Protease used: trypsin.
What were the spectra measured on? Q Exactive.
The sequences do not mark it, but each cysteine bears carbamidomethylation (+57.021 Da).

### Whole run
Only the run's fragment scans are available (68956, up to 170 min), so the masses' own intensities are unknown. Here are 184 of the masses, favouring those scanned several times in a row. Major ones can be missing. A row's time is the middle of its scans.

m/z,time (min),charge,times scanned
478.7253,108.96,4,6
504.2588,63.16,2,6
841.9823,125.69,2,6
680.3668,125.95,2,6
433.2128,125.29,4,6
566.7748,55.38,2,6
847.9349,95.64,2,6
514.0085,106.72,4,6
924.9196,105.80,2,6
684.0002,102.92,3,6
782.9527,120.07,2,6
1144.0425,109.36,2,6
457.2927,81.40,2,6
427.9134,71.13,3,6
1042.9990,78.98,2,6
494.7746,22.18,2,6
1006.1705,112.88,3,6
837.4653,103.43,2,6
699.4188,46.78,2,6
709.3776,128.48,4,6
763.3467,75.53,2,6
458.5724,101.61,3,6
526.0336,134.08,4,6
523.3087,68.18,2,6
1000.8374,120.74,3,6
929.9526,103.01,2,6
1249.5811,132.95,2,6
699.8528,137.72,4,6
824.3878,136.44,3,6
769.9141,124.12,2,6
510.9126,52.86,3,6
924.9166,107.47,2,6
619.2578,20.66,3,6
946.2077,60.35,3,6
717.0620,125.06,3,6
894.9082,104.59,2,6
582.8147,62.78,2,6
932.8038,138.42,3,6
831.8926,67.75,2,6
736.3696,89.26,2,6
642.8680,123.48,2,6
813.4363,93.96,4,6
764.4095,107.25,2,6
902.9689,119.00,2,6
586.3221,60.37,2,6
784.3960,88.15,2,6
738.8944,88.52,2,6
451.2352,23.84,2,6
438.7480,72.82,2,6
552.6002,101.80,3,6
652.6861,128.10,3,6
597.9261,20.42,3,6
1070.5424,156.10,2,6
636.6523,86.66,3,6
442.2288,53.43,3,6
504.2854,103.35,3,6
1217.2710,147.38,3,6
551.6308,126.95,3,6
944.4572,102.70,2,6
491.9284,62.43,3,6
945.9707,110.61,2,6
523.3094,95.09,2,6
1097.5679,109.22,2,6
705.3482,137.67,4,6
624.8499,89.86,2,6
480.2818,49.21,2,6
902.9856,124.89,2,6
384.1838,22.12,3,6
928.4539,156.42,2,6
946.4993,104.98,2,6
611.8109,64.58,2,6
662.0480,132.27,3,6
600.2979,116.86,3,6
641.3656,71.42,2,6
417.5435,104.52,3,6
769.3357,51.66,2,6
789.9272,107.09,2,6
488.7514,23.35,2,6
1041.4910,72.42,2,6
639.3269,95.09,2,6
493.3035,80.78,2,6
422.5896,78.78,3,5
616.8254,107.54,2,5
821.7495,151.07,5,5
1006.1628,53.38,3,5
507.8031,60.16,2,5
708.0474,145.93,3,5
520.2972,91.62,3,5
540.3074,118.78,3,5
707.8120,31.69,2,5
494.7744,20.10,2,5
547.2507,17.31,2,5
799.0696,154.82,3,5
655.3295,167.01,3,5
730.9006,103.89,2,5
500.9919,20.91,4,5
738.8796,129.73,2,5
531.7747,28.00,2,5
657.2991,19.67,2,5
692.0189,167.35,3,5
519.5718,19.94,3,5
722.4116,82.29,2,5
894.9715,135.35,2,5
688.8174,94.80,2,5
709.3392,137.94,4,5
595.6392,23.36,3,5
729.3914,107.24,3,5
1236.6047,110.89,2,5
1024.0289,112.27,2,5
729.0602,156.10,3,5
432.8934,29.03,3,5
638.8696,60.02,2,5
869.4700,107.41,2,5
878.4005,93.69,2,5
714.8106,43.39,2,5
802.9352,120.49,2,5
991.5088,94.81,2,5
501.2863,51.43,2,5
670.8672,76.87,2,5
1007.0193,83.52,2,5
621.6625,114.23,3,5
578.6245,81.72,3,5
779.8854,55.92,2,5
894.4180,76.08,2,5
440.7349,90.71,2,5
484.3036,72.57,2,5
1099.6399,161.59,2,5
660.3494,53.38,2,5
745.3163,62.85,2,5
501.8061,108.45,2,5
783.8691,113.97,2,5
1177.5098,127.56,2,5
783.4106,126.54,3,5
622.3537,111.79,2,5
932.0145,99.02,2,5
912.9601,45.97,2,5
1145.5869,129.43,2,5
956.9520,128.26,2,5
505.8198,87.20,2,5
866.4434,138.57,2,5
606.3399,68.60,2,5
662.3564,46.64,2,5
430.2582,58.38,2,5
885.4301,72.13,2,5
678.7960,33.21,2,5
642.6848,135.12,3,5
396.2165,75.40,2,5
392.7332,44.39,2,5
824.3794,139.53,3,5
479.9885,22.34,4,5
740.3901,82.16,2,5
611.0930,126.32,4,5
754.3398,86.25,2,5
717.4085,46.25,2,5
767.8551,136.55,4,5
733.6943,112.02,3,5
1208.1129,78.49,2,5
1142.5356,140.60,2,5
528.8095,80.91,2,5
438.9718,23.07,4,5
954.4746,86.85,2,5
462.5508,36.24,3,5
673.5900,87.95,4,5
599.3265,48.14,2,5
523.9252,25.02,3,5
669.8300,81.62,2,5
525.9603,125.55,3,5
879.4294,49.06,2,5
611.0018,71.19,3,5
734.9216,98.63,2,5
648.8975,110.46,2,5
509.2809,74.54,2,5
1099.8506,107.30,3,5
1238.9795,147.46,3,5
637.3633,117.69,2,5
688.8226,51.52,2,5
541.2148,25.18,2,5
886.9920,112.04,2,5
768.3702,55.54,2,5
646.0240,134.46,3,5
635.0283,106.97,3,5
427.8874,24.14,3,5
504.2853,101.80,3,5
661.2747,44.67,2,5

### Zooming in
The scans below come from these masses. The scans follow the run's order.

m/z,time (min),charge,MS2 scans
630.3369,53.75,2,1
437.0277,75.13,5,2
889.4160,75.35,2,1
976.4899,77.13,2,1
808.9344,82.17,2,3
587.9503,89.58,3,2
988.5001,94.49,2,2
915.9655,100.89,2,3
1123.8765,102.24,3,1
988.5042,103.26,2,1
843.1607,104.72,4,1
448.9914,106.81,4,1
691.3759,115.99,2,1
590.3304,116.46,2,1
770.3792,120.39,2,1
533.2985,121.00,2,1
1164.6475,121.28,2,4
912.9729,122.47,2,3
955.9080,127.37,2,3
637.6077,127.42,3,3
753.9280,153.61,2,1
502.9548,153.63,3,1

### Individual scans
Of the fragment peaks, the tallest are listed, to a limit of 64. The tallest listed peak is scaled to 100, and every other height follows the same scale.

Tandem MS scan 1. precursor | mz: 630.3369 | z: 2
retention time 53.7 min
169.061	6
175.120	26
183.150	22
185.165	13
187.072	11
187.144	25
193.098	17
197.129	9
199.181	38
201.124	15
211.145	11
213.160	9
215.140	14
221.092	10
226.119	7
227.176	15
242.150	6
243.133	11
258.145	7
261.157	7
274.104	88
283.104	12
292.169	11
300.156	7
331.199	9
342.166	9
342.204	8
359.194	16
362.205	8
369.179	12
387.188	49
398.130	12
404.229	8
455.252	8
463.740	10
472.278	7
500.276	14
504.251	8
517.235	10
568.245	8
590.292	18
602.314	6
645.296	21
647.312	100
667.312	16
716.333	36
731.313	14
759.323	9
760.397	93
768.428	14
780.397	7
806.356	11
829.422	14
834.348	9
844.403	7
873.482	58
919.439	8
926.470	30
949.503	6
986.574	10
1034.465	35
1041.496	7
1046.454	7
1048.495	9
Putative peptide: SGEIILGGETQR [very high, 99%]
Peak labels:
* 169.061 = internal GE-18
* 175.120 = y1
* 187.072 = internal GE
* 199.181 = internal II-28
* 215.140 = internal EI-28
* 227.176 = internal II
* 243.133 = internal EI
* 274.104 = b3
* 300.156 = internal GEI
* 359.194 = a4
* 369.179 = b4-18
* 387.188 = b4
* 404.229 = y3
* 472.278 = a5
* 500.276 = b5
* 590.292 = y5
* 647.312 = y6
* 760.397 = y7
* 873.482 = y8
* 986.574 = y9

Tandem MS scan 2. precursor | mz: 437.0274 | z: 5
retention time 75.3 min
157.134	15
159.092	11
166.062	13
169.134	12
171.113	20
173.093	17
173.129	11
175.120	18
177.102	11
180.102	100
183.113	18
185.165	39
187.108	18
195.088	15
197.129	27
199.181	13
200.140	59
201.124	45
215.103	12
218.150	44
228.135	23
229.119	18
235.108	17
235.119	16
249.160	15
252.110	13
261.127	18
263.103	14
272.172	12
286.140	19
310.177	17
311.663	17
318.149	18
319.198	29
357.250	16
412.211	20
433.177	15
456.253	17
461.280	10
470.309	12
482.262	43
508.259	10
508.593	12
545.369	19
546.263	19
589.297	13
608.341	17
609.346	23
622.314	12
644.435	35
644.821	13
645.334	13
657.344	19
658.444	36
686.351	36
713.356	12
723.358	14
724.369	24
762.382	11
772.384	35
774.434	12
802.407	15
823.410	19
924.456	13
Putative peptide: IM[+15.9949]GLDLPHGGHLTHGFYTAK [very high, 99%]
Peak labels:
* 197.129 = b2-64
* 200.140 = y2-18
* 201.124 = y2-17
* 218.150 = y2
* 252.110 = internal HGG
* 261.127 = b2
* 286.140 = internal GLD
* 318.149 = b3
* 319.198 = y3
* 412.211 = y7^2
* 433.177 = internal M[+15.9949]GLD
* 482.262 = y4
* 508.259 = y14^3
* 508.593 = y14^3 isotope
* 546.263 = b5
* 644.821 = y12^2
* 686.351 = y6
* 713.356 = y13^2
* 823.410 = y7
* 924.456 = y8

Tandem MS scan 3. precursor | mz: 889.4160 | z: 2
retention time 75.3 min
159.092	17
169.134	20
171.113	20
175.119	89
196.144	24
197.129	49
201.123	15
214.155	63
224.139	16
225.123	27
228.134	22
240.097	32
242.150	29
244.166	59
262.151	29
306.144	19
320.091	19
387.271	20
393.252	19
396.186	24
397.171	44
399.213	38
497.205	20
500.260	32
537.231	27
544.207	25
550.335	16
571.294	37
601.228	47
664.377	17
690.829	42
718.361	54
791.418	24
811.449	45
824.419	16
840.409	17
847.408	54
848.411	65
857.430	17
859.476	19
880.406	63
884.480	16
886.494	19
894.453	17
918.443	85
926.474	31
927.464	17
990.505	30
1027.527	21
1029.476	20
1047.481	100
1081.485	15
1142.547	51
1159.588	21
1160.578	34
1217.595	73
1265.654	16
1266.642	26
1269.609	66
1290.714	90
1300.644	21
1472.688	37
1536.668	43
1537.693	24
Putative peptide: QLGDM[+15.9949]GLEAEFATHSR [very high, 99%]
Peak labels:
* 171.113 = internal LG
* 175.119 = y1
* 214.155 = a2
* 224.139 = b2-18
* 225.123 = b2-17
* 242.150 = b2
* 262.151 = y2
* 320.091 = internal GDM[+15.9949]
* 396.186 = b4-18
* 397.171 = b4-17
* 399.213 = y3
* 500.260 = y4
* 544.207 = b5-17
* 571.294 = y5
* 601.228 = b6-17
* 718.361 = y6
* 847.408 = y7
* 880.406 = prec-18^2
* 918.443 = y8
* 1029.476 = y9-18
* 1047.481 = y9
* 1142.547 = y10-18
* 1160.578 = y10
* 1217.595 = y11
* 1536.668 = y14

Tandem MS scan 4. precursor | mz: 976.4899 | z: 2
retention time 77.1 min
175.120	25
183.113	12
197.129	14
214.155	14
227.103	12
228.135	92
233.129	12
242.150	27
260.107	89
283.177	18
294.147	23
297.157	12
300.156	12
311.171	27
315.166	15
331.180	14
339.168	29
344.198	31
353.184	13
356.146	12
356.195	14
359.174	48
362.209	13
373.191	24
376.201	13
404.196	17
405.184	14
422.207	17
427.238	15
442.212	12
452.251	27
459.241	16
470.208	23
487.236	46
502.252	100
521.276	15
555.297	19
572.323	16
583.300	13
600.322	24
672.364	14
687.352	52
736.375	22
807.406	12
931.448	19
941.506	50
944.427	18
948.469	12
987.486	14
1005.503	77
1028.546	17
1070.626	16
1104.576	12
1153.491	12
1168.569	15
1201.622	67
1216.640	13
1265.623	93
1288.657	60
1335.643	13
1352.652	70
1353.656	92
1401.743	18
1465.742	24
Putative peptide: AGVMQISPYPTSNTVQMK [high, 90%]
Peak labels:
* 228.135 = b3
* 297.157 = internal NTV-18
* 315.166 = internal NTV
* 331.180 = a4
* 359.174 = b4
* 373.191 = internal MQI
* 459.241 = a5
* 470.208 = b5-17
* 487.236 = b5
* 572.323 = a6
* 600.322 = b6
* 687.352 = b7
* 807.406 = y7
* 987.486 = y9-18
* 1005.503 = y9
* 1168.569 = y10
* 1265.623 = y11
* 1335.643 = y12-17
* 1352.652 = y12
* 1353.656 = y12 isotope
* 1465.742 = y13

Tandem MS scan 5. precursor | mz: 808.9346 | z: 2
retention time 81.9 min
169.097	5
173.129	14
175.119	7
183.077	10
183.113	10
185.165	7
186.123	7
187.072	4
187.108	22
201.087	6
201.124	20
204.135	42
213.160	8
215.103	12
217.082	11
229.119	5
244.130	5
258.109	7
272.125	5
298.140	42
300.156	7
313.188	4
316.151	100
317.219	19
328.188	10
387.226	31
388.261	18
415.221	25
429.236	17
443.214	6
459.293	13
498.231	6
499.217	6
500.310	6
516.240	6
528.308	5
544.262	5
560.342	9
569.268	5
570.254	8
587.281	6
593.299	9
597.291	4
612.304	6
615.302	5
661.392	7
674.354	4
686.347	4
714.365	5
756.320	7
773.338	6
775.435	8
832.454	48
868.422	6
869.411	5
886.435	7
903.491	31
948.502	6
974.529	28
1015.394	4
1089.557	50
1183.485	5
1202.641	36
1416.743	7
Putative peptide: no peptide assigned

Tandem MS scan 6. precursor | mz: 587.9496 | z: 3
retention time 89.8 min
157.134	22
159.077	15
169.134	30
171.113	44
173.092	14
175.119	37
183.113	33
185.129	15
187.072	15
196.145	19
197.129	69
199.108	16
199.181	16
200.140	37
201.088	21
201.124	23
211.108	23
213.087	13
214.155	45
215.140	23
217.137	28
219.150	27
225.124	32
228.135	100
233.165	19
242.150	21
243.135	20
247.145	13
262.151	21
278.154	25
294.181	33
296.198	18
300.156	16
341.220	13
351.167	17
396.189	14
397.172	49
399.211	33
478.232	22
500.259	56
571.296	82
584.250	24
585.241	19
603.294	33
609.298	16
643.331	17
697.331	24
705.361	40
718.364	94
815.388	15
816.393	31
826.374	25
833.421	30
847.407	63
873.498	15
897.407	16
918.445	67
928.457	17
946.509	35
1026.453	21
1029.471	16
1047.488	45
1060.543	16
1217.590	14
Compared with scan 3, this peptide measures about 15.99 Da lighter. Recurring here: that scan's y3, y4, y5, y6, y7, y8, y9 and y11.
Putative peptide: QLGDMGLEAEFATHSR [very high, 99%]
Peak labels:
* 171.113 = internal LG
* 173.092 = internal AT
* 175.119 = y1
* 201.088 = internal EA
* 214.155 = a2
* 215.140 = internal LE-28
* 225.124 = b2-17
* 242.150 = b2
* 243.135 = internal LE
* 262.151 = y2
* 300.156 = internal GLE
* 396.189 = b4-18
* 397.172 = b4-17
* 399.211 = y3
* 500.259 = y4
* 571.296 = y5
* 584.250 = b6-18
* 585.241 = b6-17
* 609.298 = y11^2
* 697.331 = b7-18
* 718.364 = y6
* 826.374 = b8-18
* 847.407 = y7
* 897.407 = b9-18
* 918.445 = y8
* 1026.453 = b10-18
* 1029.471 = y9-18
* 1047.488 = y9
* 1217.590 = y11

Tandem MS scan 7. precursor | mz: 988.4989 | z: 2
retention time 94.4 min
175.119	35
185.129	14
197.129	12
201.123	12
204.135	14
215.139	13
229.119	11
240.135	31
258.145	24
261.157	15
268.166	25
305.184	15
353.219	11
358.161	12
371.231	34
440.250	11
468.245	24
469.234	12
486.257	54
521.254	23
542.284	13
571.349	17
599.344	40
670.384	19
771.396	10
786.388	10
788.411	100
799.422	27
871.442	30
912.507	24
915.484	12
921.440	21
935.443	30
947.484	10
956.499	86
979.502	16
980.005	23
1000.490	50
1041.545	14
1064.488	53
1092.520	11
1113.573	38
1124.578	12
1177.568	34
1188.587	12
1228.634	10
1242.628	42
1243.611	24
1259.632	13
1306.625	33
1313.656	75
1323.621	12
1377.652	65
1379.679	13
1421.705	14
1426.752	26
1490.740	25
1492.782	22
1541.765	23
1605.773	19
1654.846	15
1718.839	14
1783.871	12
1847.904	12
Putative peptide: unidentified

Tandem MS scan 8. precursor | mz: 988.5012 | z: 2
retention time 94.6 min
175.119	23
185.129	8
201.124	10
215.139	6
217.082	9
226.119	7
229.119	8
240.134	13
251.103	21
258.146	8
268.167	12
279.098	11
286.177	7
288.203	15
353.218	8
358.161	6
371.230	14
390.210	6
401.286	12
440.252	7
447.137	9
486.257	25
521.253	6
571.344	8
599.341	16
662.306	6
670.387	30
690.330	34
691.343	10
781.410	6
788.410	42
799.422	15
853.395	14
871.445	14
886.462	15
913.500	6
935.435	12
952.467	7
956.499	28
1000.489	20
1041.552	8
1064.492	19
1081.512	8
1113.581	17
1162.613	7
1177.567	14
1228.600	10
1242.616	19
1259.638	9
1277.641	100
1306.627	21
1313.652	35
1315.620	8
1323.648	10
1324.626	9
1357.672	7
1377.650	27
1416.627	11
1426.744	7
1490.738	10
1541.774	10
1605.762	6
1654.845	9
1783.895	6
Putative peptide: KELDIAEVE[+14.0157]M[+15.9949]PGLMNTR [low, 60%]
Peak labels:
* 175.119 = y1
* 240.134 = b2-18
* 258.146 = b2
* 268.167 = internal PGL
* 353.218 = b3-18
* 358.161 = internal ELD
* 371.230 = b3
* 390.210 = y3
* 486.257 = b4
* 521.253 = y4
* 571.344 = a5
* 599.341 = b5
* 781.410 = b7-18
* 788.410 = y7
* 799.422 = b7
* 871.445 = y8-64
* 956.499 = prec-64^2
* 1041.552 = b9
* 1113.581 = y10-64
* 1177.567 = y10
* 1242.616 = y11-64
* 1306.627 = y11
* 1313.652 = y12-64
* 1377.650 = y12
* 1426.744 = y13-64
* 1490.738 = y13
* 1541.774 = y14-64
* 1605.762 = y14
* 1654.845 = y15-64
* 1783.895 = y16-64

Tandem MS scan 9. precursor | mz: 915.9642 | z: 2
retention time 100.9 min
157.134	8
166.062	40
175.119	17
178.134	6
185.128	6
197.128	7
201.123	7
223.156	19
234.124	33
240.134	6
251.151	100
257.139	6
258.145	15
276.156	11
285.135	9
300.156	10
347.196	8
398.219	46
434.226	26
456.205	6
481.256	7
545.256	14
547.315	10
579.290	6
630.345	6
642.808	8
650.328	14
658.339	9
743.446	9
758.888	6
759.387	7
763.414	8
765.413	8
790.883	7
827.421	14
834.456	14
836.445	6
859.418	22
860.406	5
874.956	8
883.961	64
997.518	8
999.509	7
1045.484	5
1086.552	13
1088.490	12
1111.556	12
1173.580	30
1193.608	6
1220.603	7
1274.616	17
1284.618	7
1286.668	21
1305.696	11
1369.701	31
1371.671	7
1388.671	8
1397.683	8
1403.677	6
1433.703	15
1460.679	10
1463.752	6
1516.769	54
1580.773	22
Putative peptide: no reliable match

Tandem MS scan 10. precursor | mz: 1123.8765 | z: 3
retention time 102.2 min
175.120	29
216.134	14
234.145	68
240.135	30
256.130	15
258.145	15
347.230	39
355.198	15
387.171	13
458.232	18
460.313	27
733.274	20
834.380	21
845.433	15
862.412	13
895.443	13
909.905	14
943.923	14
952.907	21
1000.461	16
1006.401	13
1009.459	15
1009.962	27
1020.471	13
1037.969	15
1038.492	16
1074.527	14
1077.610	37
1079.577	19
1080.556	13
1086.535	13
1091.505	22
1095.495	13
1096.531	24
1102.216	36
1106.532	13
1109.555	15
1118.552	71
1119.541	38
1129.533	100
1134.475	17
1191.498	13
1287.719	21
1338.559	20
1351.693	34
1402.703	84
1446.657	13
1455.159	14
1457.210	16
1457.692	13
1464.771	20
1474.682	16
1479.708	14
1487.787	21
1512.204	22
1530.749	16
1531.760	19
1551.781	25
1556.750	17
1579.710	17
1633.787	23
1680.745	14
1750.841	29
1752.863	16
Putative peptide: ESEQCECLQGFQIAHSLGGGTGSGM[+15.9949]GTLLISK isolated at M+1 [high, 85%]
Peak labels:
* 216.134 = y2-18
* 234.145 = y2
* 240.135 = internal SLG-18
* 258.145 = internal SLG
* 347.230 = y3
* 460.313 = y4
* 952.907 = b16^2
* 1009.459 = b17^2
* 1009.962 = b17^2 isotope
* 1037.969 = b18^2
* 1079.577 = y11
* 1351.693 = y15
* 1464.771 = y16
* 1512.204 = y29^2
* 1551.781 = y17

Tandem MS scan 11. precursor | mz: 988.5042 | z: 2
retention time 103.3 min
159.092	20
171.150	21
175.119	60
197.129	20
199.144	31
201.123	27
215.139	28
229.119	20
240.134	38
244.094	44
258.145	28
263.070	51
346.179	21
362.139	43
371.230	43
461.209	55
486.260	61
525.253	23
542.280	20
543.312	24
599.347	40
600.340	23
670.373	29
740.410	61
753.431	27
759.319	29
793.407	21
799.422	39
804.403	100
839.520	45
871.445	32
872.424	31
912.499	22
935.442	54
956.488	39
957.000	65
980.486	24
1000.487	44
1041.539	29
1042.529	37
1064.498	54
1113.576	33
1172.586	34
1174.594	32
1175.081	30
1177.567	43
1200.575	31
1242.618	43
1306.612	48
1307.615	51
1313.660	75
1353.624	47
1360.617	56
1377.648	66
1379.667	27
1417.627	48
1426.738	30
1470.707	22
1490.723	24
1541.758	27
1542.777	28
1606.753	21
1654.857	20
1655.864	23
Putative peptide: not identified

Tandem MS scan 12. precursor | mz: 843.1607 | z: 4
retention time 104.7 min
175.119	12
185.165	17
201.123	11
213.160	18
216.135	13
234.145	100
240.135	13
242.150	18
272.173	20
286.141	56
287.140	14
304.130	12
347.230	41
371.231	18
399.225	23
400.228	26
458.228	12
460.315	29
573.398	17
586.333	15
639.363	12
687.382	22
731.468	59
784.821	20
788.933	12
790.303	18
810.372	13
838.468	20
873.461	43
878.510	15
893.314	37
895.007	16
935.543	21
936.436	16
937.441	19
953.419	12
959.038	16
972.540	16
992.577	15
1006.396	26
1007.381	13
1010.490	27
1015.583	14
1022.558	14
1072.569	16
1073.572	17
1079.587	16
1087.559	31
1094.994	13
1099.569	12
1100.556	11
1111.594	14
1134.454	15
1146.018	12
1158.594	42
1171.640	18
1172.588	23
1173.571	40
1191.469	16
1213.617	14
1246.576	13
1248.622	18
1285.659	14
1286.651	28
Putative peptide: ESEQCECLQGFQIAHSLGGGTGSGM[+15.9949]GTLLISK isolated at M+1 [high, 85%]
Peak labels:
* 216.135 = y2-18
* 234.145 = y2
* 347.230 = y3
* 460.315 = y4
* 573.398 = y5
* 731.468 = y7
* 878.510 = y8
* 1015.583 = y11-64
* 1022.558 = y10
* 1079.587 = y11
* 1158.594 = y24-17^2

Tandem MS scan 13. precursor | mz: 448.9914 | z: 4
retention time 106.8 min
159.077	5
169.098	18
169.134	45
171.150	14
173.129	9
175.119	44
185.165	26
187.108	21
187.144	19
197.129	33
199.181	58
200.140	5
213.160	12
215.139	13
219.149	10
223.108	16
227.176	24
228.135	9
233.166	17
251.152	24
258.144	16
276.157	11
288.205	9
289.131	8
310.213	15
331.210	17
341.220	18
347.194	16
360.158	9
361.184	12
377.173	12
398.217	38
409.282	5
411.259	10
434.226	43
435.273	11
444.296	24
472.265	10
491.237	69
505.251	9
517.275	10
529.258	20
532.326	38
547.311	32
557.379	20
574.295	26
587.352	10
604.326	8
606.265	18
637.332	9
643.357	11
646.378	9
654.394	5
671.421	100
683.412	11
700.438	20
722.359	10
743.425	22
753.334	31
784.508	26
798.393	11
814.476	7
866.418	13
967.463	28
Putative peptide: IHFMLSSYAPVISAEK [very high, 99%]
Peak labels:
* 251.152 = b2
* 258.144 = y2-18
* 276.157 = y2
* 310.213 = internal PVI
* 347.194 = y3
* 398.217 = b3
* 434.226 = y4
* 529.258 = b4
* 547.311 = y5
* 574.295 = b10^2
* 646.378 = y6
* 743.425 = y7
* 798.393 = b7-18
* 814.476 = y8

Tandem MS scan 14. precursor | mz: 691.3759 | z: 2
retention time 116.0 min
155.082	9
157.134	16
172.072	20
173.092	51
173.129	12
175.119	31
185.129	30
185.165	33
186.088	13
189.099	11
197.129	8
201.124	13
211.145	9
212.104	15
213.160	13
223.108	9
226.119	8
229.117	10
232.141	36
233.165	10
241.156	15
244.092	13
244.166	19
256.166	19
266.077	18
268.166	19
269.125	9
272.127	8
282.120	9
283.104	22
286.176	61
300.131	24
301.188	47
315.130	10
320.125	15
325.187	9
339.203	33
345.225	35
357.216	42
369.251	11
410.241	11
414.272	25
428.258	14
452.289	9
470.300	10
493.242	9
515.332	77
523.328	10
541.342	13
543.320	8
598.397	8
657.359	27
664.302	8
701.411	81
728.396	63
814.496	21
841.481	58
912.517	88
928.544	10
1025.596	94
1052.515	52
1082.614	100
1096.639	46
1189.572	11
Putative peptide: NGQGPNLWGIIGR [very high, 99%]
Peak labels:
* 172.072 = b2
* 175.119 = y1
* 232.141 = y2
* 269.125 = internal GPN
* 282.120 = b3-18
* 283.104 = b3-17
* 300.131 = b3
* 325.187 = internal PNL
* 345.225 = y3
* 515.332 = y5
* 664.302 = b7-17
* 701.411 = y6
* 814.496 = y7
* 928.544 = y8
* 1025.596 = y9
* 1082.614 = y10

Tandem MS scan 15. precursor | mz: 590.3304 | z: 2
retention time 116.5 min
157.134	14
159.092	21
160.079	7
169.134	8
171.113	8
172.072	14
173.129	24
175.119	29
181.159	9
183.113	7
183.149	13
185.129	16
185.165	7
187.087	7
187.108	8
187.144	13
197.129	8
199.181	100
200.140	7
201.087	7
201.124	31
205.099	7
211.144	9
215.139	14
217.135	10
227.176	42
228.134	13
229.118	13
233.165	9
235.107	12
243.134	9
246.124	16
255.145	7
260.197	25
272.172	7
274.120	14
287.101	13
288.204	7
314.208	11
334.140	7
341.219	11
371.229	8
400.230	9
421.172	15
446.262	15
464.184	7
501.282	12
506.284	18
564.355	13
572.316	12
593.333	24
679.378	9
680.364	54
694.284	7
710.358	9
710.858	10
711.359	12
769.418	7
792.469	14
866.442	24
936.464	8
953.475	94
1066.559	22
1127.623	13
Putative peptide: ILSWSFGEIK [very high, 98%]
Peak labels:
* 159.092 = imm. W
* 173.129 = internal LS-28
* 183.113 = internal LS-18
* 199.181 = a2
* 201.124 = internal LS
* 205.099 = internal FG
* 215.139 = internal EI-28
* 227.176 = b2
* 235.107 = internal SF
* 243.134 = internal EI
* 246.124 = internal SW-28
* 260.197 = y2
* 274.120 = internal SW
* 314.208 = b3
* 334.140 = internal FGE
* 371.229 = y3-18
* 421.172 = internal SFGE
* 446.262 = y4
* 593.333 = y5
* 680.364 = y6
* 866.442 = y7
* 953.475 = y8
* 1066.559 = y9

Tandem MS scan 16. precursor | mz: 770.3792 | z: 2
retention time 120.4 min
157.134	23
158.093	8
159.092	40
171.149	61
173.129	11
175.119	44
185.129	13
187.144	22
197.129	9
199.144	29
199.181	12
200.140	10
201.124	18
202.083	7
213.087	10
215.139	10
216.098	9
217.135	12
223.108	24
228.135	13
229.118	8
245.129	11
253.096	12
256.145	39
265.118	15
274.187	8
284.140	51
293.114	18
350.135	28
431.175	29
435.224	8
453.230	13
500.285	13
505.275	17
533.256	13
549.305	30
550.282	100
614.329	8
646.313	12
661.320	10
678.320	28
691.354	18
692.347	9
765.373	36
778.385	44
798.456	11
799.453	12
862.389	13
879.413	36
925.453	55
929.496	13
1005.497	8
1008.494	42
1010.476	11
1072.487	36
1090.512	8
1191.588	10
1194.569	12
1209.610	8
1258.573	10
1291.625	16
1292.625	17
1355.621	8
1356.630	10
Putative peptide: AIPWM[+15.9949]FAW[+15.9949]TQTR [very low, 25%]
Peak labels:
* 157.134 = a2
* 158.093 = y1-17
* 159.092 = imm. W
* 175.119 = y1
* 185.129 = b2
* 431.175 = internal PWM[+15.9949]
* 505.275 = y4
* 646.313 = y10-64^2
* 678.320 = y10^2
* 778.385 = y6
* 925.453 = y7
* 1008.494 = y8-64
* 1072.487 = y8
* 1194.569 = y9-64
* 1258.573 = y9
* 1291.625 = y10-64
* 1292.625 = y10-64 isotope
* 1355.621 = y10
* 1356.630 = y10 isotope

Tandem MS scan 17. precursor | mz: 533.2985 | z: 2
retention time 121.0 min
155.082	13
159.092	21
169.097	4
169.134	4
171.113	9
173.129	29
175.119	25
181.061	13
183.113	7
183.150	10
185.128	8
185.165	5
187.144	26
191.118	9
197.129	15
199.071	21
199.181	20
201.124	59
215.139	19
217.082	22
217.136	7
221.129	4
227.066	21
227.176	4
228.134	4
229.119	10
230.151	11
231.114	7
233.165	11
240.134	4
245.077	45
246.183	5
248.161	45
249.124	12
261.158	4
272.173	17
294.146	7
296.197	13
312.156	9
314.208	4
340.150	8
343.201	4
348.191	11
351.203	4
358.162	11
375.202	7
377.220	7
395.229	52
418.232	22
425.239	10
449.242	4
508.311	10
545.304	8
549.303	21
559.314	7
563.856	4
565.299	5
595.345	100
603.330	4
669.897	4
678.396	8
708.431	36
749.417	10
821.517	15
Putative peptide: EDLLTSFIK [low, 40%]
Peak labels:
* 217.082 = a2
* 227.066 = b2-18
* 245.077 = b2
* 340.150 = b3-18
* 348.191 = internal SFI
* 358.162 = b3
* 449.242 = internal LTSF
* 595.345 = y5
* 708.431 = y6
* 821.517 = y7

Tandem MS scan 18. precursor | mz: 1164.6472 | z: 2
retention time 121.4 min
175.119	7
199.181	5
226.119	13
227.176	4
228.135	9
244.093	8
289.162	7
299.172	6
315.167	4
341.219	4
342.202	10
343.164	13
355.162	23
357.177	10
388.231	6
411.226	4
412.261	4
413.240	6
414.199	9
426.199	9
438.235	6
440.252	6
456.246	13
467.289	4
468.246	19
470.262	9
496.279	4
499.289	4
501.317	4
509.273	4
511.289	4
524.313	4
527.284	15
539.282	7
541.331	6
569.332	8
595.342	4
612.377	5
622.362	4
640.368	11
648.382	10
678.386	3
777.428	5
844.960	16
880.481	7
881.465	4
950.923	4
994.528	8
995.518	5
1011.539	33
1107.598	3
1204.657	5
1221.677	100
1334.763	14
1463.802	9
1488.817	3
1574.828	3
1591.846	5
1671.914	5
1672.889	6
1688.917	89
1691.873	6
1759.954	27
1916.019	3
Putative peptide: LLDAGVAPQEIPLPHEFLVNR [very high, 99%]
Peak labels:
* 175.119 = y1
* 199.181 = a2
* 226.119 = internal PQ
* 227.176 = b2
* 228.135 = internal AGV
* 244.093 = internal DAG
* 289.162 = y2
* 299.172 = internal AGVA
* 342.202 = b3
* 343.164 = internal DAGV
* 355.162 = internal PQE
* 357.177 = internal LDAG
* 388.231 = y3
* 413.240 = b4
* 426.199 = internal APQE
* 468.246 = internal PQEI
* 470.262 = b5
* 501.317 = y4
* 541.331 = a6
* 569.332 = b6
* 612.377 = a7
* 622.362 = b7-18
* 640.368 = b7
* 648.382 = y5
* 678.386 = internal PQEIPL
* 777.428 = y6
* 844.960 = y14^2
* 880.481 = y15^2
* 994.528 = b10
* 1011.539 = y8
* 1107.598 = b11
* 1204.657 = b12
* 1221.677 = y10
* 1334.763 = y11
* 1463.802 = y12
* 1574.828 = y13-17
* 1688.917 = y14
* 1759.954 = y15

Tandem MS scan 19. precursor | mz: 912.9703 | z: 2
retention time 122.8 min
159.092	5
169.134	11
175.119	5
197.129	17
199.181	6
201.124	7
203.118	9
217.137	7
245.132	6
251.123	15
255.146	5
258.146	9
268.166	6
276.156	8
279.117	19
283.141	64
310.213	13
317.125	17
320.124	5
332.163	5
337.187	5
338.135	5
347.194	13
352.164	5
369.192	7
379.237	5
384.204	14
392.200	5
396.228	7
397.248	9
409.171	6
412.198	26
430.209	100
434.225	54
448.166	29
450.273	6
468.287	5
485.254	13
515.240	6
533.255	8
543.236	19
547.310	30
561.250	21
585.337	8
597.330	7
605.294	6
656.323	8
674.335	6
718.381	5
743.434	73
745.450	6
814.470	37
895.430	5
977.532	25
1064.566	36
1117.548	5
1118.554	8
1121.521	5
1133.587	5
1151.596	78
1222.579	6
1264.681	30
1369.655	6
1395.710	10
Relative to scan 13, this peptide measures about 31.99 Da heavier. Recurring here: that scan's y2, y3, y4, y5, y7 and y8. Moved by the same mass: scan 13's b4 to 561.250.
Putative peptide: IH[+15.9949]FM[+15.9949]LSSYAPVISAEK [moderate, 70%]
Peak labels:
* 169.134 = internal PV-28
* 197.129 = internal PV
* 201.124 = internal LS
* 258.146 = y2-18
* 268.166 = internal APV
* 276.156 = y2
* 310.213 = internal PVI
* 320.124 = internal SSY-18
* 332.163 = internal YAP
* 338.135 = internal SSY
* 347.194 = y3
* 397.248 = internal PVIS
* 409.171 = internal SSYA
* 434.225 = y4
* 448.166 = internal H[+15.9949]FM[+15.9949]
* 533.255 = a4
* 543.236 = b4-18
* 547.310 = y5
* 561.250 = b4
* 597.330 = internal PVISAE
* 656.323 = b5-18
* 674.335 = b5
* 743.434 = y7
* 814.470 = y8
* 977.532 = y9
* 1064.566 = y10
* 1133.587 = y11-18
* 1151.596 = y11
* 1264.681 = y12

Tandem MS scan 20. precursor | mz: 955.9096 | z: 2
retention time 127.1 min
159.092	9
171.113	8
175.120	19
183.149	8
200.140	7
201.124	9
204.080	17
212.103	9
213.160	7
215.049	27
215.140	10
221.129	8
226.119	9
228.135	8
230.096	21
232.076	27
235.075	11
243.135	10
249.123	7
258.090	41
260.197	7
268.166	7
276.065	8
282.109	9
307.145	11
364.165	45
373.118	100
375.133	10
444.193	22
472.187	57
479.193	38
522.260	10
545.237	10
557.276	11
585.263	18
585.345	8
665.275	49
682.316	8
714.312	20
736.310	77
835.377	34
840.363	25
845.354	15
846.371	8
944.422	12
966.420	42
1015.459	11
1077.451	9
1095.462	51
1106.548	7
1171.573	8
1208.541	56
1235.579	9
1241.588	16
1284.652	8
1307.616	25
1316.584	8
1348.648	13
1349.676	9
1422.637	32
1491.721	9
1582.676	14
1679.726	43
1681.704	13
Putative peptide: ACPCDVLEMVAWDGCK [very high, 99%]
Peak labels:
* 159.092 = imm. W
* 171.113 = internal VA
* 204.080 = a2
* 213.160 = internal VL
* 215.140 = internal LE-28
* 230.096 = internal CP-28
* 232.076 = b2
* 243.135 = internal LE
* 258.090 = internal CP
* 276.065 = internal CD
* 307.145 = y2
* 364.165 = y3
* 373.118 = internal PCD
* 375.133 = internal CDV
* 472.187 = internal PCDV
* 479.193 = y4
* 665.275 = y5
* 714.312 = internal PCDVLE
* 736.310 = y6
* 835.377 = y7
* 840.363 = y14^2
* 966.420 = y8
* 1077.451 = y9-18
* 1095.462 = y9
* 1208.541 = y10
* 1307.616 = y11
* 1422.637 = y12
* 1582.676 = y13
* 1679.726 = y14

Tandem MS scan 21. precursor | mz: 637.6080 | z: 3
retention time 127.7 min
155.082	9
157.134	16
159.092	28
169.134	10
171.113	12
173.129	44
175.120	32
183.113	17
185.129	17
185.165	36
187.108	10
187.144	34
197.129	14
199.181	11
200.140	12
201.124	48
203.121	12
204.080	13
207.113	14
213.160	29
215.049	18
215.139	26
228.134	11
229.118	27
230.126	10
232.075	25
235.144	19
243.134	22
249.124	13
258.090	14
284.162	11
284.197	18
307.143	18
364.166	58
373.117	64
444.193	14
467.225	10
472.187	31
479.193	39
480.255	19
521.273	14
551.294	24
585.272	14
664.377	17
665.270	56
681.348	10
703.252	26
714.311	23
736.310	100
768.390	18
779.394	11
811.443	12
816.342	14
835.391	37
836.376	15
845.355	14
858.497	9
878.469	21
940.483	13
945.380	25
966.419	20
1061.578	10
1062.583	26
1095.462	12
Same neutral mass as scan 20, in a different charge state. The peaks in common include scan 20's b2, y2, y3, y4, y5, y6, y8 and y9.
Putative peptide: ACPCDVLEMVAWDGCK [very high, 99%]
Peak labels:
* 159.092 = imm. W
* 204.080 = a2
* 232.075 = b2
* 307.143 = y2
* 364.166 = y3
* 373.117 = internal PCD
* 472.187 = internal PCDV
* 479.193 = y4
* 585.272 = internal PCDVL
* 665.270 = y5
* 703.252 = b6
* 714.311 = internal PCDVLE
* 736.310 = y6
* 816.342 = b7
* 945.380 = b8
* 966.419 = y8
* 1095.462 = y9

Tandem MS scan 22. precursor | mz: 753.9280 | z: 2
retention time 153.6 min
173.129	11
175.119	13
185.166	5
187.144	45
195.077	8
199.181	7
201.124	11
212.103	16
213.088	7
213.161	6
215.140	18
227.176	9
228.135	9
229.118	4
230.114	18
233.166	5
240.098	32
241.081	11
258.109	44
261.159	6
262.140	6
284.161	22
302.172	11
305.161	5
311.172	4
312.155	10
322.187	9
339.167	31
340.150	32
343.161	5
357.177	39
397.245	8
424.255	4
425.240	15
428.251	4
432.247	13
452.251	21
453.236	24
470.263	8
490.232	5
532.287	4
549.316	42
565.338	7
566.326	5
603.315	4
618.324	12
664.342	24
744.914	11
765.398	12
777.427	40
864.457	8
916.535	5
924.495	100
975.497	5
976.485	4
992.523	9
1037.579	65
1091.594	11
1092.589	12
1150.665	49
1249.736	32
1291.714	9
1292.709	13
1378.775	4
Putative peptide: QEVLLFIDNIFR [very high, 99%]
Peak labels:
* 175.119 = y1
* 185.166 = internal VL-28
* 199.181 = internal LL-28
* 201.124 = internal EV-28
* 213.161 = internal VL
* 227.176 = internal LL
* 228.135 = internal NI
* 229.118 = internal EV
* 230.114 = a2
* 233.166 = internal LF-28
* 240.098 = b2-18
* 241.081 = b2-17
* 258.109 = b2
* 261.159 = internal LF
* 305.161 = y2-17
* 322.187 = y2
* 339.167 = b3-18
* 340.150 = b3-17
* 343.161 = internal IDN
* 357.177 = b3
* 452.251 = b4-18
* 453.236 = b4-17
* 470.263 = b4
* 490.232 = internal FIDN
* 532.287 = y4-17
* 549.316 = y4
* 565.338 = b5-18
* 664.342 = y5
* 744.914 = prec-18^2
* 777.427 = y6
* 924.495 = y7
* 1037.579 = y8
* 1150.665 = y9
* 1249.736 = y10
* 1378.775 = y11

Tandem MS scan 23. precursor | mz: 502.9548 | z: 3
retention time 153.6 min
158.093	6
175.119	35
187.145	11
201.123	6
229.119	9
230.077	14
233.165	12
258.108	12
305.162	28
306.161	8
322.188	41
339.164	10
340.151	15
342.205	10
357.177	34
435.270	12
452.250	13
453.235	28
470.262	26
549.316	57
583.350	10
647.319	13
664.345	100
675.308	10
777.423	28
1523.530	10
Same neutral mass as scan 22, at another charge and at about the same time. Recurring here: that scan's b2, b3, b4, y1, y2, y4, y5 and y6.
Putative peptide: QEVLLFIDNIFR [very high, 99%]
Peak labels:
* 158.093 = y1-17
* 175.119 = y1
* 201.123 = internal EV-28
* 229.119 = internal EV
* 230.077 = internal DN
* 258.108 = b2
* 305.162 = y2-17
* 322.188 = y2
* 339.164 = b3-18
* 340.151 = b3-17
* 342.205 = internal EVL
* 357.177 = b3
* 435.270 = y3
* 452.250 = b4-18
* 453.235 = b4-17
* 470.262 = b4
* 549.316 = y4
* 583.350 = b5
* 647.319 = y5-17
* 664.345 = y5
* 777.423 = y6

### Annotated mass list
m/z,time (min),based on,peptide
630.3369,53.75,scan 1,SGEIILGGETQR
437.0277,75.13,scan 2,IM[+15.9949]GLDLPHGGHLTHGFYTAK
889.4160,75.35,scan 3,QLGDM[+15.9949]GLEAEFATHSR
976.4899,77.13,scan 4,AGVMQISPYPTSNTVQMK
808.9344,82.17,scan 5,unassigned
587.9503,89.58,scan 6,QLGDMGLEAEFATHSR
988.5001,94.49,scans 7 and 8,KELDIAEVE[+14.0157]M[+15.9949]PGLMNTR (uncertain)
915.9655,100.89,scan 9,unassigned
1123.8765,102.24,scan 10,ESEQCECLQGFQIAHSLGGGTGSGM[+15.9949]GTLLISK isolated at M+1
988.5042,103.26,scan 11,unassigned
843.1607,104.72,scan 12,ESEQCECLQGFQIAHSLGGGTGSGM[+15.9949]GTLLISK isolated at M+1
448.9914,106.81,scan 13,IHFMLSSYAPVISAEK
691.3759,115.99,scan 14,NGQGPNLWGIIGR
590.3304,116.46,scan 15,ILSWSFGEIK
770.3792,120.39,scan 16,AIPWM[+15.9949]FAW[+15.9949]TQTR (only a guess)
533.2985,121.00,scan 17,EDLLTSFIK (only a guess)
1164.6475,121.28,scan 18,LLDAGVAPQEIPLPHEFLVNR
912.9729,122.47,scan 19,IH[+15.9949]FM[+15.9949]LSSYAPVISAEK (uncertain)
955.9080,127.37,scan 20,ACPCDVLEMVAWDGCK
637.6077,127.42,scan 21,ACPCDVLEMVAWDGCK
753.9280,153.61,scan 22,QEVLLFIDNIFR
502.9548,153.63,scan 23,QEVLLFIDNIFR